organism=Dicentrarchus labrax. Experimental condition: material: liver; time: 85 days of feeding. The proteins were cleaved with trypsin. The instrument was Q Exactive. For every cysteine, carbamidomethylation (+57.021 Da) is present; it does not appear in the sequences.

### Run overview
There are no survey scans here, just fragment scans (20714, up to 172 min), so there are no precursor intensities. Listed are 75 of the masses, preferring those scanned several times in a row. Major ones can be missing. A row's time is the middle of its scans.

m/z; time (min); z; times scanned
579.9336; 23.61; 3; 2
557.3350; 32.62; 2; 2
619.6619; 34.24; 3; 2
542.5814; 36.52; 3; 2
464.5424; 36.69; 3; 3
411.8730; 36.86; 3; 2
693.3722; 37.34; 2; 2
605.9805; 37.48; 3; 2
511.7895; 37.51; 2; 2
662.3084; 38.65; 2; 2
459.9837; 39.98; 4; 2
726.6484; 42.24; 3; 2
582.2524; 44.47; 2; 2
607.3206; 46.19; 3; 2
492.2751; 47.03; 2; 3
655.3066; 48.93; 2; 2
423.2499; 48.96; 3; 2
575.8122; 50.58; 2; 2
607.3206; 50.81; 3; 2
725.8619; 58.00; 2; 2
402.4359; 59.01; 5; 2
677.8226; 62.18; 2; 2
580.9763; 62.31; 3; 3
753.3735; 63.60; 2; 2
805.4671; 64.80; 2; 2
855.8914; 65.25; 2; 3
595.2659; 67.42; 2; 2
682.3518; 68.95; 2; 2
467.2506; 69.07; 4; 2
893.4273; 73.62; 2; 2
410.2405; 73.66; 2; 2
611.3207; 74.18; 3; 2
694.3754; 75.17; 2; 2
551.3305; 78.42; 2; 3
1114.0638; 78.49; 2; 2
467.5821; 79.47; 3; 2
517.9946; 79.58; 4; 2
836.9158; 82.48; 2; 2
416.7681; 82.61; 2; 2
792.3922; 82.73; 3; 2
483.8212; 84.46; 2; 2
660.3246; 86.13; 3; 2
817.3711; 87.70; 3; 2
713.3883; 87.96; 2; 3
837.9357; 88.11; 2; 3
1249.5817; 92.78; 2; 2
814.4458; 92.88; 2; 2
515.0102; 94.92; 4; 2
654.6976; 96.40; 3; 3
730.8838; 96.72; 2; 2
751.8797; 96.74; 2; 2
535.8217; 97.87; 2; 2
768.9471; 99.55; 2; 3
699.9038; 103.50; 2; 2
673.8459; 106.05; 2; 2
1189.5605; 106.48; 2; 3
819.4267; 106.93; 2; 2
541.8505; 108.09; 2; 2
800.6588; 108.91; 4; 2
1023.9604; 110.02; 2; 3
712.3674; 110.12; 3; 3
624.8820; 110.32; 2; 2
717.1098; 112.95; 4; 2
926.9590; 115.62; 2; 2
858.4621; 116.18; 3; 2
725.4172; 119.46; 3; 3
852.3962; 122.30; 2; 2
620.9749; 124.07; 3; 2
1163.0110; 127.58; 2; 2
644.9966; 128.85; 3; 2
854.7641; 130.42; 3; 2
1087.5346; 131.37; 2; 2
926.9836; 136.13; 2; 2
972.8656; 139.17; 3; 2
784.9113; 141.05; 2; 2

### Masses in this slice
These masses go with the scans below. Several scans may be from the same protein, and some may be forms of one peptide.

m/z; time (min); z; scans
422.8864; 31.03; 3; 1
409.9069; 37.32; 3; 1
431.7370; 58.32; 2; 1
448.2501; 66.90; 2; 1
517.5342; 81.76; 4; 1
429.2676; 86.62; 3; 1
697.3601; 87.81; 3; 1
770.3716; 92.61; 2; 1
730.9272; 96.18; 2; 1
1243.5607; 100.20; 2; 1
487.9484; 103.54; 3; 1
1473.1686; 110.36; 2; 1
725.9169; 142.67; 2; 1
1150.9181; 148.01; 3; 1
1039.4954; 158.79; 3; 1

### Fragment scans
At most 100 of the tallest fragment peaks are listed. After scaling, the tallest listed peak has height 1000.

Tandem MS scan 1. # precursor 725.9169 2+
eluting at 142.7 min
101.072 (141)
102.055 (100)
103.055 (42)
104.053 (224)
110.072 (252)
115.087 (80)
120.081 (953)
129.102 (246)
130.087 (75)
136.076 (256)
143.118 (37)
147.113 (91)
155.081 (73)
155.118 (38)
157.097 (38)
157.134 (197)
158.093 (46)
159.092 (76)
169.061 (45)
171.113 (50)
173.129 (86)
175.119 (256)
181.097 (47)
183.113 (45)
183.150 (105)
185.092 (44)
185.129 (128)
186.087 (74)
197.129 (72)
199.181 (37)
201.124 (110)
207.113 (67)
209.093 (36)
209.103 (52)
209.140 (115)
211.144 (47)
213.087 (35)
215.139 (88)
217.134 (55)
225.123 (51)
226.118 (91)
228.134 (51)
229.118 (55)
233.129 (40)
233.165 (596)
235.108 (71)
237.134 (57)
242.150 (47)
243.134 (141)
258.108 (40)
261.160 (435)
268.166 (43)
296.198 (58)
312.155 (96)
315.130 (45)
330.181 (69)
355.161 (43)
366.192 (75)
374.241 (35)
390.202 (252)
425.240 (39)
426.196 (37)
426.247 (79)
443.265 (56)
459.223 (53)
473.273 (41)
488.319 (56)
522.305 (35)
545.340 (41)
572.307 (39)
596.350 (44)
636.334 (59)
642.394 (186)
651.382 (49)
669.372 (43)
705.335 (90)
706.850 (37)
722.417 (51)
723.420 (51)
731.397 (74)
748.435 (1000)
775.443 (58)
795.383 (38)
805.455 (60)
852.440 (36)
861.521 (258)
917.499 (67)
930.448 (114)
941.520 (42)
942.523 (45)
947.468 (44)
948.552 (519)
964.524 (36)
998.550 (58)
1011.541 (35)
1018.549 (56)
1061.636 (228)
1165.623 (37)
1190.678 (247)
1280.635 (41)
Candidate: FLELSLPYSIIR (99%)
Protein: Alpha-2-macroglobulin (LOC127362165, A0A8P4G730)
Identified fragments: 748.435 (y6) | 120.081 (F immonium) | 233.165 (a2) | 948.552 (y8) | 261.160 (b2) | 861.521 (y7) | 175.119 (y1) | 136.076 (Y immonium) | 390.202 (b3) | 1190.678 (y10) | 1061.636 (y9) | 243.134 (internal-LE) | 201.124 (internal-LS) | 183.150 (internal-LP-28) | 102.055 (E immonium) | 215.139 (internal-LE-28) | 173.129 (internal-LS-28) | 488.319 (y4) | 225.123 (internal-LE-18) | 651.382 (y5) | 211.144 (internal-LP) | 158.093 (y1-17) | 183.113 (internal-LS-18) | 572.307 (b5-18)

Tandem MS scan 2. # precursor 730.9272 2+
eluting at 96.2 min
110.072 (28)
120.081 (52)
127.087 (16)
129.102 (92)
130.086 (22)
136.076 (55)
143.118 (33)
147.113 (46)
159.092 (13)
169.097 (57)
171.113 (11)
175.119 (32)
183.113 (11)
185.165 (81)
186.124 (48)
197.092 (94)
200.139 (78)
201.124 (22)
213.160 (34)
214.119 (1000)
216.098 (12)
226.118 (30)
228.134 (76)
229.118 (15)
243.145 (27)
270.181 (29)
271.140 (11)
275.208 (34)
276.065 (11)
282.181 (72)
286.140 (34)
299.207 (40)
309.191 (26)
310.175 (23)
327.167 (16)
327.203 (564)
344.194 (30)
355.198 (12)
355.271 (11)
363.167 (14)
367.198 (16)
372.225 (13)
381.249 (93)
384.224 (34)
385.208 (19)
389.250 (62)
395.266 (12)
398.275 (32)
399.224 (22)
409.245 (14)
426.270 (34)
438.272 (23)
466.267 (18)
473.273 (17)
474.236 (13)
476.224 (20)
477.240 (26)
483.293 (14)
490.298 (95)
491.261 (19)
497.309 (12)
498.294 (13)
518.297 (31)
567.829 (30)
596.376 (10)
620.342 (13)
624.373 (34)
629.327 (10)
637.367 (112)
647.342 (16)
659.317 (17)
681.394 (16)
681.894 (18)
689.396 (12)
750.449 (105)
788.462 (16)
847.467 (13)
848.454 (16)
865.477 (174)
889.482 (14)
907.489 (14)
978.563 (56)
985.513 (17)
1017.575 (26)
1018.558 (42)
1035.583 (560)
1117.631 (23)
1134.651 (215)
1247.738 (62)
Candidate: VNLVGIDIFTNKK (99%)
Protein: Eukaryotic translation initiation factor 5A (A0A8C4F0L8)
Identified fragments: 214.119 (b2) | 327.203 (b3) | 1035.583 (y9) | 1134.651 (y10) | 865.477 (y7) | 637.367 (y5) | 750.449 (y6) | 490.298 (y4) | 197.092 (b2-17) | 129.102 (y1-18) | 185.165 (internal-LV-28) | 200.139 (internal-NL-28) | 228.134 (internal-NL) | 389.250 (y3) | 1247.738 (y11) | 978.563 (y8) | 120.081 (F immonium) | 186.124 (a2) | 147.113 (y1) | 1018.558 (y9-17) | 299.207 (a3) | 384.224 (internal-NLVG) | 213.160 (internal-LV) | 624.373 (y11^2+) | 286.140 (internal-GID) | 275.208 (y2) | 426.270 (b4) | 143.118 (internal-GI-28) | 398.275 (a4) | 518.297 (y9^2+) | 567.829 (y10^2+) | 344.194 (internal-TNK) | 270.181 (internal-LVG) | 243.145 (internal-NK) | 309.191 (b3-18) | 1017.575 (y9-18) | 1117.631 (y10-17) | 310.175 (b3-17) | 130.086 (y1-17) | 399.224 (internal-GIDI) | 201.124 (internal-ID-28) | 385.208 (internal-VGID) | 491.261 (internal-FTNK) | 466.267 (b5-17) | 681.894 (y12^2+ isotope) | 473.273 (y4-17) | 681.394 (y12^2+) | 848.454 (y7-17) | 229.118 (internal-ID) | 483.293 (b5) | 363.167 (internal-FTN) | 409.245 (b4-17) | 372.225 (y3-17) | 620.342 (y5-17) | 847.467 (y7-18) | 216.098 (internal-TN) | 171.113 (internal-GI) | 596.376 (b6)

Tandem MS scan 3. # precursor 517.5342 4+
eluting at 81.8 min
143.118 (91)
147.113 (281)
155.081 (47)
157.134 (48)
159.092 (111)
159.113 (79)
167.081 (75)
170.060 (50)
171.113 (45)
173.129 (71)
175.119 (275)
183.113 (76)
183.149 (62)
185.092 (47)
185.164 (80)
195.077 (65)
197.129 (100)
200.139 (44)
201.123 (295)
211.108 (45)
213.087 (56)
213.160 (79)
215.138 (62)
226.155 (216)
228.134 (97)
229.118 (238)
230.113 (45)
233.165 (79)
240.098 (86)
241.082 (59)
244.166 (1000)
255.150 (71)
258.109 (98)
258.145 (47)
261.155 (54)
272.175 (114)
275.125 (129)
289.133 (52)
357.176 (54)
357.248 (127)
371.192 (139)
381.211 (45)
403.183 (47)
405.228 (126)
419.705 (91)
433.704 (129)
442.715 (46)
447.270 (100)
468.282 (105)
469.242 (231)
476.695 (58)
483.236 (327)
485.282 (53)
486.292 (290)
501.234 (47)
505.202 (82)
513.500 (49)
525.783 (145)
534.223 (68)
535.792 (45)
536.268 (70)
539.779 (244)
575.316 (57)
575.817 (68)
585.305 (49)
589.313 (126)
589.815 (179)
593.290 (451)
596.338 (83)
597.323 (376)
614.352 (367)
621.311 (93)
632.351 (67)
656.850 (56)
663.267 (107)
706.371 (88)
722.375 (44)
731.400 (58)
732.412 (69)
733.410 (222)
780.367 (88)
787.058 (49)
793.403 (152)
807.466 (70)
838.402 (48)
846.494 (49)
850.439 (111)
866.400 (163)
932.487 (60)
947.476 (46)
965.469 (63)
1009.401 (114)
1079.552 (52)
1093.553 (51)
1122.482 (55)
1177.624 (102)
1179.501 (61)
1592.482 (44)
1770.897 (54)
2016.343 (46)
Candidate: VEQKEDHVLVYIQELPK (99%)
Protein: Alpha-2-macroglobulin (LOC127362165, A0A8P4G730)
Identified fragments: 244.166 (y2) | 597.323 (y5-17) | 614.352 (y5) | 483.236 (b8^2+) | 201.123 (a2) | 486.292 (y4) | 147.113 (y1) | 539.779 (b9^2+) | 229.118 (b2) | 226.155 (y2-18) | 589.815 (b10^2+ isotope) | 866.400 (b7) | 371.192 (internal-IQE) | 433.704 (b7^2+) | 357.248 (y3) | 589.313 (b10^2+) | 468.282 (y4-18) | 1177.624 (b10) | 596.338 (y5-18) | 965.469 (b8) | 357.176 (b3) | 838.402 (a7) | 501.234 (internal-QKED) | 211.108 (b2-18)

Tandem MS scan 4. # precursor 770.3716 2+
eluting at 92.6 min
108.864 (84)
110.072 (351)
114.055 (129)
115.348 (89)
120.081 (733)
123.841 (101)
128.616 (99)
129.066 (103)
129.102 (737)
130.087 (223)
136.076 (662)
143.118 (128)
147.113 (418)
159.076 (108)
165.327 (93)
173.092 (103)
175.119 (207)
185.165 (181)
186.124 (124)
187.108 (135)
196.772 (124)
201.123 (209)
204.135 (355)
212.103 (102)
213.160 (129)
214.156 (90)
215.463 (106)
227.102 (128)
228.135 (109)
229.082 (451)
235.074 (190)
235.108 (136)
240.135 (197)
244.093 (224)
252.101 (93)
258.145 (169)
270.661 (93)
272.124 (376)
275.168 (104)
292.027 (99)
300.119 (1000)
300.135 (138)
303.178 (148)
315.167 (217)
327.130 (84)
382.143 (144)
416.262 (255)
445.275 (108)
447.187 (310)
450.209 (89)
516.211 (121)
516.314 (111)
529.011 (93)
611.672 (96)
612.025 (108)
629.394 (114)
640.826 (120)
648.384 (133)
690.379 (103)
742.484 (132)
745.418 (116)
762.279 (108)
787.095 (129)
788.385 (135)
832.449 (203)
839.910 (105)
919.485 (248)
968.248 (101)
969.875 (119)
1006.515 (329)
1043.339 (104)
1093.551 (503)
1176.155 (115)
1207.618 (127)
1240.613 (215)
Candidate: [Acetyl]-ADAFSSSSETVIQR (99%)
Protein: 2-(3-amino-3-carboxypropyl)histidine synthase subunit 2 (DPH2, E6ZI97)
Identified fragments: 300.119 (b3) | 120.081 (F immonium) | 1093.551 (y10) | 229.082 (b2) | 272.124 (a3) | 1006.515 (y9) | 447.187 (b4) | 416.262 (y3) | 919.485 (y8) | 1240.613 (y11) | 175.119 (y1) | 832.449 (y7) | 303.178 (y2) | 114.055 (b1) | 516.211 (b5-18) | 745.418 (y6)

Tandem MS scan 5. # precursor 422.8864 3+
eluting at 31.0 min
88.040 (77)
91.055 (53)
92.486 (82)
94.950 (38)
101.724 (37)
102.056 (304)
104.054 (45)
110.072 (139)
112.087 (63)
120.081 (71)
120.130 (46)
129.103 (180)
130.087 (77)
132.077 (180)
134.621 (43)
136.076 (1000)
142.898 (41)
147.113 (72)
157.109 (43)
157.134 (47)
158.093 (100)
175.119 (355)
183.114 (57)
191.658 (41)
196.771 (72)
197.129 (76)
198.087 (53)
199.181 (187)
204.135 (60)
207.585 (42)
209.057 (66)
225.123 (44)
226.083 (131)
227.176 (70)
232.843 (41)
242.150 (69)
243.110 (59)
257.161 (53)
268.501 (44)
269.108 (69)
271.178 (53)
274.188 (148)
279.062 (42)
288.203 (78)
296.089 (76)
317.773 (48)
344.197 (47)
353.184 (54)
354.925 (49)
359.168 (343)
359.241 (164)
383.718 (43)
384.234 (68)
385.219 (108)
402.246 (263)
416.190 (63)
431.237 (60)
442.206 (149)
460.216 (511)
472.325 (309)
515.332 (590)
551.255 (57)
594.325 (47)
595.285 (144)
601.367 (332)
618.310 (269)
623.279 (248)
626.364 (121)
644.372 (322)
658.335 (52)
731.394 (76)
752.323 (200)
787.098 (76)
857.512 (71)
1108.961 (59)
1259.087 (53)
Candidate: RSDTYELQVR (99%)
Protein: Dolichyl-diphosphooligosaccharide--protein glycosyltransferase subunit MAGT1 (LOC127375261, A0A8C4HUA2)
Identified fragments: 136.076 (Y immonium) | 515.332 (y4) | 460.216 (b4) | 175.119 (y1) | 359.168 (b3) | 644.372 (y5) | 102.056 (E immonium) | 402.246 (y3) | 623.279 (b5) | 752.323 (b6) | 442.206 (b4-18) | 274.188 (y2) | 595.285 (a5) | 626.364 (y5-18) | 385.219 (y3-17) | 158.093 (y1-17) | 88.040 (D immonium) | 242.150 (internal-LQ) | 384.234 (y3-18) | 112.087 (R-17 immonium) | 257.161 (y2-17) | 157.109 (y1-18)

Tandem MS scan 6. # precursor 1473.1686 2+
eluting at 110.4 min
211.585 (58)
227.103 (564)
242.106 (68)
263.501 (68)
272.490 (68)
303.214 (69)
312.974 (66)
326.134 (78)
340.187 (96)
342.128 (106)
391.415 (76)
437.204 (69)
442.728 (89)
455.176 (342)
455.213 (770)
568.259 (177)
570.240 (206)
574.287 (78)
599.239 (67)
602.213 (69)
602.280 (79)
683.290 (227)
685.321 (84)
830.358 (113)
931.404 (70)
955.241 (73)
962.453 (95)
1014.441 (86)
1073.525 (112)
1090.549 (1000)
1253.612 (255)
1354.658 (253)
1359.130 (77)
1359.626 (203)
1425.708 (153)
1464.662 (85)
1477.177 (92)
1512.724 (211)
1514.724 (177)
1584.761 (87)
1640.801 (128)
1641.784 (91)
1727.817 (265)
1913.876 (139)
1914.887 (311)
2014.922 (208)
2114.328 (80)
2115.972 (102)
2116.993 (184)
Candidate: [Acetyl]-ADPELDFTTGESGASATYPMQCSALRK (99%)
Protein: Eukaryotic translation initiation factor 5A (A0A8C4F0L8)
Identified fragments: 1090.549 (y9) | 455.213 (internal-DPEL) | 227.103 (internal-PE) | 455.176 (b4) | 1914.887 (y18 isotope) | 1727.817 (y16) | 1253.612 (y10) | 1354.658 (y11) | 683.290 (b6) | 1512.724 (y13) | 2014.922 (y19) | 1359.626 (y25^2+ isotope) | 2116.993 (y20 isotope) | 568.259 (b5) | 1425.708 (y12) | 1913.876 (y18) | 1640.801 (y15) | 830.358 (b7) | 1073.525 (y9-17) | 342.128 (internal-DPE) | 2115.972 (y20) | 340.187 (internal-PEL) | 1014.441 (b9-18) | 1464.662 (parent-17^2+) | 602.280 (internal-PELDF) | 326.134 (b3) | 1359.130 (y25^2+) | 931.404 (b8) | 303.214 (y2)

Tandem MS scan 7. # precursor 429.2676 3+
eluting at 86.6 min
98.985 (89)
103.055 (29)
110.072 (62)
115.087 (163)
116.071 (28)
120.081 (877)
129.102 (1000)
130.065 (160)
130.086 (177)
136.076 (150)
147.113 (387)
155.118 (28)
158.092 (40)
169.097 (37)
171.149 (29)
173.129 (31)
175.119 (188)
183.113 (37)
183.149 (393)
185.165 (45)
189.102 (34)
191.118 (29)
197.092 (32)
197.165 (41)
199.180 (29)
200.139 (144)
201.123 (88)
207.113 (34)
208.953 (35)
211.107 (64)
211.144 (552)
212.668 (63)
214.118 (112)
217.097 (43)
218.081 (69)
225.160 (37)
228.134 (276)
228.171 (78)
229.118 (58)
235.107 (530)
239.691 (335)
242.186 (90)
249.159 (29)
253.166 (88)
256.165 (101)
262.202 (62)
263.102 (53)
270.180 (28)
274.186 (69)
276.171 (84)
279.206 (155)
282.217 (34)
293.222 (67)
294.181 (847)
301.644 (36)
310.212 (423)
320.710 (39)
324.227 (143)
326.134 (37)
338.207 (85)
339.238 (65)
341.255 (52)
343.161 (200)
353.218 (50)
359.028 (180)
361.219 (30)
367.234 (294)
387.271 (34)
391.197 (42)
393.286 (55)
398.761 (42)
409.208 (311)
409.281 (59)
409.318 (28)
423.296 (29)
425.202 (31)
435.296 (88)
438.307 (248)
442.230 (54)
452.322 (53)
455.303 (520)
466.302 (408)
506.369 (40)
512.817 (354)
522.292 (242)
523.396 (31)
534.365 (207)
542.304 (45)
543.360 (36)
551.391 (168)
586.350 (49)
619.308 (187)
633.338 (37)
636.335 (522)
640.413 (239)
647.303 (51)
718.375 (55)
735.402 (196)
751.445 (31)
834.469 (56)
Candidate: LKPLVVNLDFK (99%)
Protein: Acid ceramidase (asah1b, A0A8C4IGN0)
Identified fragments: 129.102 (y1-18) | 120.081 (F immonium) | 294.181 (y2) | 636.335 (y5) | 310.212 (internal-PLV) | 147.113 (y1) | 409.208 (y3) | 438.307 (internal-KPLV) | 522.292 (y4) | 534.365 (b5-17) | 343.161 (internal-NLD) | 735.402 (y6) | 619.308 (y5-17) | 130.086 (y1-17) | 551.391 (b5) | 242.186 (b2) | 435.296 (b4-17) | 276.171 (y2-18) | 339.238 (b3) | 409.281 (internal-PLVV) | 834.469 (y7) | 718.375 (y6-17) | 442.230 (internal-VNLD) | 452.322 (b4) | 391.197 (y3-18) | 225.160 (b2-17) | 523.396 (a5)

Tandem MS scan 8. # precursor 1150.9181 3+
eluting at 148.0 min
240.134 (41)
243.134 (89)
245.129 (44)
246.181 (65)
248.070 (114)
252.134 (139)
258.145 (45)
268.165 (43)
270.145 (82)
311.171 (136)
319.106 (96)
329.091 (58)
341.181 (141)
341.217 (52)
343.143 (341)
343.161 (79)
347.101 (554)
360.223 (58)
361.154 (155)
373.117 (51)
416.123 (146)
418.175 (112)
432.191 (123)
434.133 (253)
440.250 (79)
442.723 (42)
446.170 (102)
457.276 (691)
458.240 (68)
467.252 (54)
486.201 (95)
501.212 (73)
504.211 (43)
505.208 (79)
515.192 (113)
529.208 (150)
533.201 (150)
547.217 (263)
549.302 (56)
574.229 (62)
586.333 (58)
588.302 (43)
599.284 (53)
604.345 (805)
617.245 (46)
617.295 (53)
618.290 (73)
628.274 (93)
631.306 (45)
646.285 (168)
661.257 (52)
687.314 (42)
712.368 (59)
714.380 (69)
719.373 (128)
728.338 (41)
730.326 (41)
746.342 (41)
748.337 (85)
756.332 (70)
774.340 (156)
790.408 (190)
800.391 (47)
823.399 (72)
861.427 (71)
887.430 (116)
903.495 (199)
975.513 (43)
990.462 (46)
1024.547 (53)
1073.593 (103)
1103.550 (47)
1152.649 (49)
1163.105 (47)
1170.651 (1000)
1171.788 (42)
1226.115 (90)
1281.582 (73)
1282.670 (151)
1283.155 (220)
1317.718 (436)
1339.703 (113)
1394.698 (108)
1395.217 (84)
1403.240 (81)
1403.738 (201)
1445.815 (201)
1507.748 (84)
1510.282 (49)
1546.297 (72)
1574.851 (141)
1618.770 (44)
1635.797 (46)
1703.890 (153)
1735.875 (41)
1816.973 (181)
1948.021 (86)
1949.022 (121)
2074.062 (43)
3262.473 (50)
Candidate: LSCADVQLLECTLMLEEKFPGILADFPNVK (99%)
Protein: Glutathione S-transferase (gsta.1, A0A8C4DC55)
Identified fragments: 1170.651 (y11) | 604.345 (y5) | 457.276 (y4) | 347.101 (internal-CAD) | 1317.718 (y12) | 343.143 (b3-18) | 547.217 (b5) | 434.133 (internal-SCAD) | 1445.815 (y13) | 1403.738 (y24^2+ isotope) | 903.495 (y8) | 790.408 (y7) | 1816.973 (y16) | 646.285 (b6) | 774.340 (b7) | 361.154 (b3) | 1703.890 (y15) | 1282.670 (y22^2+) | 529.208 (b5-18) | 1574.851 (y14) | 311.171 (internal-PNV) | 719.373 (y6) | 432.191 (b4) | 1949.022 (y17 isotope) | 887.430 (b8) | 248.070 (internal-SC) | 1073.593 (y10) | 446.170 (internal-CADV) | 319.106 (internal-SCA) | 628.274 (b6-18) | 1226.115 (y21^2+) | 243.134 (internal-LE) | 1948.021 (y17) | 1403.240 (y24^2+) | 440.250 (y4-17) | 343.161 (internal-DVQ) | 618.290 (a6) | 756.332 (b7-18) | 458.240 (internal-FPNV) | 246.181 (y2) | 360.223 (y3) | 341.217 (internal-VQL) | 1152.649 (y11-18) | 1510.282 (y26^2+) | 258.145 (internal-EK) | 245.129 (internal-FP) | 504.211 (internal-LECT) | 268.165 (internal-PGI) | 240.134 (internal-EK-18)

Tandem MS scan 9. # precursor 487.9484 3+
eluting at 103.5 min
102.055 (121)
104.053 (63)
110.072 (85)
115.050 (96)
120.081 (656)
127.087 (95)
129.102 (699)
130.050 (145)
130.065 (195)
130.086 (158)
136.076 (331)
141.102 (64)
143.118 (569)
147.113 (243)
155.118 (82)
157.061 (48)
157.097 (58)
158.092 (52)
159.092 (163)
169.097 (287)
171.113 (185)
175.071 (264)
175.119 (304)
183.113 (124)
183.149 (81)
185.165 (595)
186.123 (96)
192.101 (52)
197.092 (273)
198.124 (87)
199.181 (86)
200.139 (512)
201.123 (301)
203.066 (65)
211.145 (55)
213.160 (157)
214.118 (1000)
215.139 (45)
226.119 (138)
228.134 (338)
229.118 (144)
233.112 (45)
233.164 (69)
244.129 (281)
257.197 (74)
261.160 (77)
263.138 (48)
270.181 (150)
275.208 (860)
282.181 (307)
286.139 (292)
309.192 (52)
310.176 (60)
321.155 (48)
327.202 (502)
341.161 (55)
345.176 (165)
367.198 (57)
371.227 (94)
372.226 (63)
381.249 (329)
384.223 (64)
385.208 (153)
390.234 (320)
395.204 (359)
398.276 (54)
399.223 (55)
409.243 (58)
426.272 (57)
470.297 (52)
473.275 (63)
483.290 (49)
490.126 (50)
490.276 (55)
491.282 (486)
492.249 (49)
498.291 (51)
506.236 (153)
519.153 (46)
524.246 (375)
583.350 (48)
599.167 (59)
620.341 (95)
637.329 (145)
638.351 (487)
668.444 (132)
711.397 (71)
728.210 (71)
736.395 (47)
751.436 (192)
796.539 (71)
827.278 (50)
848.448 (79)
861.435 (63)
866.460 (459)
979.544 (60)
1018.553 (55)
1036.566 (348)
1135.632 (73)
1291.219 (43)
Relative to scan 2, this peptide measures about 0.98 Da heavier. The peaks in common include that scan's b2, b3, b4, b5, y1 and y2. Shifted by that mass: that scan's y3 to 390.234, y4 to 491.282, y5 to 638.351, y6 to 751.436, y7 to 866.460.
Candidate: VNLVGIDIFTN[Deamidated]KK (99%)
Protein: Eukaryotic translation initiation factor 5A (A0A8C4F0L8)
Identified fragments: 214.118 (b2) | 275.208 (y2) | 129.102 (y1-18) | 120.081 (F immonium) | 327.202 (b3) | 638.351 (y5) | 491.282 (y4) | 866.460 (y7) | 1036.566 (y9) | 390.234 (y3) | 286.139 (internal-GID) | 197.092 (b2-17) | 147.113 (y1) | 751.436 (y6) | 345.176 (internal-TN[Deamidated]K) | 130.086 (y1-17) | 385.208 (internal-VGID) | 270.181 (internal-LVG) | 186.123 (a2) | 620.341 (y5-18) | 848.448 (y7-18) | 257.197 (y2-18) | 1135.632 (y10) | 711.397 (b7) | 384.223 (internal-NLVG) | 372.226 (y3-18) | 473.275 (y4-18) | 979.544 (y8) | 310.176 (b3-17) | 409.243 (b4-17) | 426.272 (b4) | 490.276 (y8^2+) | 1018.553 (y9-18) | 399.223 (internal-GIDI) | 398.276 (a4) | 309.192 (b3-18) | 483.290 (b5)

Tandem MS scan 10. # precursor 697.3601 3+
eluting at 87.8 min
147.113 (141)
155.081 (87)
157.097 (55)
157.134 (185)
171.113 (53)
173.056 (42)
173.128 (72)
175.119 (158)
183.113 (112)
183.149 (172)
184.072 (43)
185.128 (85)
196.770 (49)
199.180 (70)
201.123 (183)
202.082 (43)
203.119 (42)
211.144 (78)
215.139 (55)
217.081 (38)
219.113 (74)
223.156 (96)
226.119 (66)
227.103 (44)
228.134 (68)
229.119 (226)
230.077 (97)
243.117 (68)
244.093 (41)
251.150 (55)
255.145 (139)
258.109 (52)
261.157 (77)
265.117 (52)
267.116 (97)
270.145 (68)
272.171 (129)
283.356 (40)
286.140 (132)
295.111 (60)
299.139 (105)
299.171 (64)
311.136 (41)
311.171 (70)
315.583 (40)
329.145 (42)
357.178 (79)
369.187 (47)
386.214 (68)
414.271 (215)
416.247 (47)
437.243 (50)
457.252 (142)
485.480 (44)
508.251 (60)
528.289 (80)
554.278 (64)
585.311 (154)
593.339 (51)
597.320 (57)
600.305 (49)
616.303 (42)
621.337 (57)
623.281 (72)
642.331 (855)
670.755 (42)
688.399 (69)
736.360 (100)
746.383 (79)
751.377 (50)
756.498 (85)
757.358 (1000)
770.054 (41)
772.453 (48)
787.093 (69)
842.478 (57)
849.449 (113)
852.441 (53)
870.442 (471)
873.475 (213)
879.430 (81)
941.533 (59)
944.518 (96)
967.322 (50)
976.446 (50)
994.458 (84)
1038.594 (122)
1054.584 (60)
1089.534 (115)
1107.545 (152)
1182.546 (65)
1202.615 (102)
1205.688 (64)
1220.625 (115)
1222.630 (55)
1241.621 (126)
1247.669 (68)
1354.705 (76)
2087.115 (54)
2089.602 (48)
Candidate: LN[Deamidated]GAEIHIGNSLLDGGAANPR (98%)
Protein: Fucose binding lectin (B5AXH0)
Identified fragments: 757.358 (y8) | 642.331 (y7) | 870.442 (y9) | 229.119 (b2) | 201.123 (a2) | 175.119 (y1) | 585.311 (y6) | 1107.545 (b11) | 457.252 (y4) | 255.145 (y2-17) | 286.140 (b3) | 272.171 (y2) | 1241.621 (y13) | 1089.534 (b11-18) | 1220.625 (b12) | 849.449 (b8) | 1202.615 (b12-18) | 736.360 (b7) | 230.077 (internal-DGG) | 223.156 (internal-IH-28) | 528.289 (y5) | 746.383 (y15^2+) | 357.178 (b4) | 1354.705 (y14) | 386.214 (y3) | 554.278 (b11^2+) | 251.150 (internal-IH) | 171.113 (internal-IG) | 258.109 (internal-GAE) | 369.187 (y3-17) | 202.082 (internal-NS) | 184.072 (internal-NS-18) | 173.056 (internal-N[Deamidated]G) | 244.093 (internal-N[Deamidated]GA)

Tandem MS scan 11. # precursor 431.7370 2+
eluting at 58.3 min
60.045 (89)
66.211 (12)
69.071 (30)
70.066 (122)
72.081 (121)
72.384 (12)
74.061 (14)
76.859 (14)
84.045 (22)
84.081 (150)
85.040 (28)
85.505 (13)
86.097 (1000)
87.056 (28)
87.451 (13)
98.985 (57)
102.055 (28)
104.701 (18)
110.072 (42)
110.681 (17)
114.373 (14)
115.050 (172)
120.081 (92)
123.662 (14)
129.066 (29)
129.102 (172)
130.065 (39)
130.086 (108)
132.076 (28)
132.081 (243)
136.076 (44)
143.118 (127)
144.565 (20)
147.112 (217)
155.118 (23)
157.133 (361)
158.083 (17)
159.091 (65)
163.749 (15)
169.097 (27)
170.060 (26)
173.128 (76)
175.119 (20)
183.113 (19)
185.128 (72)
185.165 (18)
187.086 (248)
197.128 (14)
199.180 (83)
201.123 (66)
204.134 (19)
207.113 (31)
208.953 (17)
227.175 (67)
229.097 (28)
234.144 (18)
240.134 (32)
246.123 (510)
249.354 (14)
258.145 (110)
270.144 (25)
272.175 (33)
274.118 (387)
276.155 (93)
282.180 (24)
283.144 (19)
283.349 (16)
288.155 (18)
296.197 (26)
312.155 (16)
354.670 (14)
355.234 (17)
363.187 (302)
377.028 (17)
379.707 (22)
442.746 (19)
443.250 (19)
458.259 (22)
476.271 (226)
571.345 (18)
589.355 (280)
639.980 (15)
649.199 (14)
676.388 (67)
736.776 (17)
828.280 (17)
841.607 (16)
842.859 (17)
Candidate: SWIISEK (80%)
Protein: Acid ceramidase (asah1b, A0A8C4IGN0), if the peptide is right
Identified fragments: 86.097 (L/I immonium) | 246.123 (a2) | 274.118 (b2) | 363.187 (y3) | 589.355 (y5) | 476.271 (y4) | 147.112 (y1) | 129.102 (y1-18) | 84.081 (K-17 immonium) | 258.145 (y2-18) | 130.086 (y1-17) | 276.155 (y2) | 60.045 (a1) | 199.180 (internal-II-28) | 173.128 (internal-IS-28) | 227.175 (internal-II) | 201.123 (internal-IS) | 159.091 (W immonium) | 102.055 (E immonium) | 379.707 (y6-17^2+) | 84.045 (E-18 immonium) | 458.259 (y4-18) | 443.250 (internal-IISE) | 183.113 (internal-IS-18) | 571.345 (y5-18)

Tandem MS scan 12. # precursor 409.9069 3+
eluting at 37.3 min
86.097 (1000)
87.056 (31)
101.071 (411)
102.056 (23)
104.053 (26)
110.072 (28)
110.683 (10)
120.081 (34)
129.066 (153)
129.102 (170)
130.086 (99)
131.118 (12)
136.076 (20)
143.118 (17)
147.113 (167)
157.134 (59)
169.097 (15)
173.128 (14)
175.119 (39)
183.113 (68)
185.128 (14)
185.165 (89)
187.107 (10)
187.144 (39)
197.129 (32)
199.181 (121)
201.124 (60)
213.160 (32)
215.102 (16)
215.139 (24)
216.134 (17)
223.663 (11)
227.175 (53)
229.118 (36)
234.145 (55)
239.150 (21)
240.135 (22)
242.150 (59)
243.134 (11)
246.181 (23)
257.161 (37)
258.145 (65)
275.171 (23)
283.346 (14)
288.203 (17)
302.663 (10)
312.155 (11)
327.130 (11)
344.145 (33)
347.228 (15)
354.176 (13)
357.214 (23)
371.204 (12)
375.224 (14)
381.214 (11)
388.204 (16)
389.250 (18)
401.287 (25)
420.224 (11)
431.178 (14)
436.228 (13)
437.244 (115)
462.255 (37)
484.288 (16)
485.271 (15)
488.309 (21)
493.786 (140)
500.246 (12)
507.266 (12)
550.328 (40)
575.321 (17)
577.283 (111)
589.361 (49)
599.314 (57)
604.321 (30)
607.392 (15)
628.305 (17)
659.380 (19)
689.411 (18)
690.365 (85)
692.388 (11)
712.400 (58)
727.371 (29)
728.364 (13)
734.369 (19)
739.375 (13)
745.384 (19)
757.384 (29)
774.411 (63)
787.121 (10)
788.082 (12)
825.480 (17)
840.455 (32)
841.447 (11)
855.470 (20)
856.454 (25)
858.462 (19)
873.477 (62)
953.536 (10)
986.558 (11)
Candidate: GALLVDRVEQK (99%)
Protein: Alpha-2-macroglobulin (LOC127362165, A0A8P4G730)
Identified fragments: 86.097 (L/I immonium) | 101.071 (a2) | 129.102 (y1-18) | 147.113 (y1) | 129.066 (b2) | 493.786 (y8^2+) | 199.181 (internal-LL-28) | 437.244 (y7^2+) | 130.086 (y1-17) | 185.165 (internal-LV-28) | 258.145 (y2-17) | 774.411 (y6) | 873.477 (y7) | 201.124 (internal-VE-28) | 242.150 (b3) | 157.134 (internal-AL-28) | 227.175 (internal-LL) | 550.328 (y9^2+) | 257.161 (y2-18) | 229.118 (internal-VE) | 213.160 (internal-LV) | 757.384 (y6-17) | 856.454 (y7-17) | 275.171 (y2) | 102.056 (E immonium) | 855.470 (y7-18) | 659.380 (y5) | 215.102 (internal-VD) | 484.288 (internal-LVDR) | 485.271 (y4-18) | 185.128 (internal-AL) | 371.204 (internal-VDR) | 500.246 (internal-DRVE) | 986.558 (y8) | 953.536 (b9) | 187.107 (internal-VD-28)

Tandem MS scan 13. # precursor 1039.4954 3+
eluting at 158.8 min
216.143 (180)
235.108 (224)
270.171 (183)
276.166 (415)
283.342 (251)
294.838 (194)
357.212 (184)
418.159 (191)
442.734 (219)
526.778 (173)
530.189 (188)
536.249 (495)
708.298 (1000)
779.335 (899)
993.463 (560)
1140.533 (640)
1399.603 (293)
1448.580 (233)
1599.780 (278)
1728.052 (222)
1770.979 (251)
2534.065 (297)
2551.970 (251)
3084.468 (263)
Candidate: ESFSDLSNTYTTALLAYVFTLAGDMETR (60%)
Protein: a variant or close relative of Alpha-2-macroglobulin (LOC127362165, A0A8P4G730), if the peptide is right
Identified fragments: 708.298 (y6) | 779.335 (y7) | 1140.533 (y10) | 993.463 (y9) | 536.249 (y4) | 276.166 (y2) | 1399.603 (b13-18) | 235.108 (internal-SF)

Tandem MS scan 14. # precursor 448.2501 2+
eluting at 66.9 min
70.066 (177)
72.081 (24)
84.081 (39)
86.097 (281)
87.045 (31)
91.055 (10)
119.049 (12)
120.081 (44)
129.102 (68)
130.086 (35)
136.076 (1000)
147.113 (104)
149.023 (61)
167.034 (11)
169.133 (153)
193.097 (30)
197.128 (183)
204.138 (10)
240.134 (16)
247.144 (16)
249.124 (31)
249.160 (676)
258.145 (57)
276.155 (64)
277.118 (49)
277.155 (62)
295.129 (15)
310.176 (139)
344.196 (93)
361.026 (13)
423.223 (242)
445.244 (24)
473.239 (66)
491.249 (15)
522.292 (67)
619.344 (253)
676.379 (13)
Candidate: YLPVFEK (99%)
Protein: Glutathione S-transferase (gsta.1, A0A8C4DC55)
Identified fragments: 136.076 (Y immonium) | 249.160 (a2) | 86.097 (L/I immonium) | 619.344 (y5) | 423.223 (y3) | 197.128 (internal-PV) | 70.066 (P immonium) | 169.133 (internal-PV-28) | 310.176 (y5^2+) | 147.113 (y1) | 344.196 (internal-PVF) | 129.102 (y1-18) | 522.292 (y4) | 473.239 (internal-PVFE) | 276.155 (y2) | 277.155 (b2) | 258.145 (y2-18) | 277.118 (internal-FE) | 120.081 (F immonium) | 84.081 (K-17 immonium) | 130.086 (y1-17) | 249.124 (internal-FE-28) | 72.081 (V immonium) | 247.144 (internal-VF)

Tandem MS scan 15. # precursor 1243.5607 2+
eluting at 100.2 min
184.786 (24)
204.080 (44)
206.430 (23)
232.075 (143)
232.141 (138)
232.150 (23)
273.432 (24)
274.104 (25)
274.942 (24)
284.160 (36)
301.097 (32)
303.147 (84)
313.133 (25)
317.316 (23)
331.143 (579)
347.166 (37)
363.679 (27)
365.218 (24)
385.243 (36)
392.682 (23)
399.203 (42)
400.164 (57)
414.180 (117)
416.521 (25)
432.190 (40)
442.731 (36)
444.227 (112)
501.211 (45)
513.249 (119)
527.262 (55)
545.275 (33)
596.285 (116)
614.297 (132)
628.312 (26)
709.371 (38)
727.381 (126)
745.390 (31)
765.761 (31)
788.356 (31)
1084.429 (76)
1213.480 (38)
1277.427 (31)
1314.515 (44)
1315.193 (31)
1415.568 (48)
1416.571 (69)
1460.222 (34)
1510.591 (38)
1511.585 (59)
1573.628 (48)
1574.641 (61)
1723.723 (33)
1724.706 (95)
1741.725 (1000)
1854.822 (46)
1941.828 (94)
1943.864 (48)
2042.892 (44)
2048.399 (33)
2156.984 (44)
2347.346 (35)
Candidate: CAVITSIPASATTEFQCNGMDGR (99%)
Protein: Fucose binding lectin (B5AXH0)
Identified fragments: 1741.725 (y16) | 331.143 (b3) | 232.075 (b2) | 232.141 (y2) | 614.297 (b6-18) | 727.381 (b7-18) | 444.227 (b4) | 1724.706 (y16-17) | 1941.828 (y18) | 303.147 (a3) | 1084.429 (y9) | 1416.571 (y12 isotope) | 1574.641 (y14 isotope) | 527.262 (b5-18) | 1415.568 (y12) | 1573.628 (y14) | 1854.822 (y17) | 1314.515 (y11) | 204.080 (a2) | 2042.892 (y19) | 1213.480 (y10) | 347.166 (y3) | 385.243 (internal-AVIT) | 545.275 (b5) | 1723.723 (y16-18) | 745.390 (b7) | 313.133 (b3-18)

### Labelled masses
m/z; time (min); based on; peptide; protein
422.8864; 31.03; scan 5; RSDTYELQVR; Dolichyl-diphosphooligosaccharide--protein glycosyltransferase subunit MAGT1 (A0A8C4HUA2)
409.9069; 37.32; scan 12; GALLVDRVEQK; Alpha-2-macroglobulin (A0A8P4G730)
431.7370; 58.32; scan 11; SWIISEK (uncertain); asah1b, if the peptide is right
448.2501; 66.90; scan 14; YLPVFEK; gsta.1
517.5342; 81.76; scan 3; VEQKEDHVLVYIQELPK; Alpha-2-macroglobulin (A0A8P4G730)
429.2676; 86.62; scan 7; LKPLVVNLDFK; asah1b
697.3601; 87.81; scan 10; LN[Deamidated]GAEIHIGNSLLDGGAANPR; Fucose binding lectin (B5AXH0)
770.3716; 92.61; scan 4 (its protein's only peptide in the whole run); [Acetyl]-ADAFSSSSETVIQR; DPH2 (rests on one peptide)
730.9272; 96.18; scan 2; VNLVGIDIFTNKK; Eukaryotic translation initiation factor 5A (A0A8C4F0L8)
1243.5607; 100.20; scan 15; CAVITSIPASATTEFQCNGMDGR; Fucose binding lectin (B5AXH0)
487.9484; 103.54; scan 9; VNLVGIDIFTN[Deamidated]KK; Eukaryotic translation initiation factor 5A (A0A8C4F0L8)
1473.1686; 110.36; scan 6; [Acetyl]-ADPELDFTTGESGASATYPMQCSALRK; Eukaryotic translation initiation factor 5A (A0A8C4F0L8)
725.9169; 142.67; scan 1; FLELSLPYSIIR; Alpha-2-macroglobulin (A0A8P4G730)
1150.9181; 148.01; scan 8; LSCADVQLLECTLMLEEKFPGILADFPNVK; gsta.1
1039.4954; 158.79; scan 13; ESFSDLSNTYTTALLAYVFTLAGDMETR (uncertain); a variant or close relative of Alpha-2-macroglobulin (A0A8P4G730), if the peptide is right

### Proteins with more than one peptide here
- Scans 1, 3 and 12: 3 peptides of Alpha-2-macroglobulin (LOC127362165, A0A8P4G730). These scans cover residues 807-818 and 1390-1413 of its 1460 residues. Scan 13 may belong here too.
- Scans 2, 6 and 9: 2 peptides of Eukaryotic translation initiation factor 5A (A0A8C4F0L8). These scans cover residues 2-28 and 57-69 of its 137 residues.
- Scans 8 and 14: 2 peptides of Glutathione S-transferase (gsta.1, A0A8C4DC55). These scans cover residues 130-136 and 149-178 of its 223 residues.
- Scans 10 and 15: 2 peptides of Fucose binding lectin (B5AXH0). These scans cover residues 97-117 and 263-285 of its 311 residues.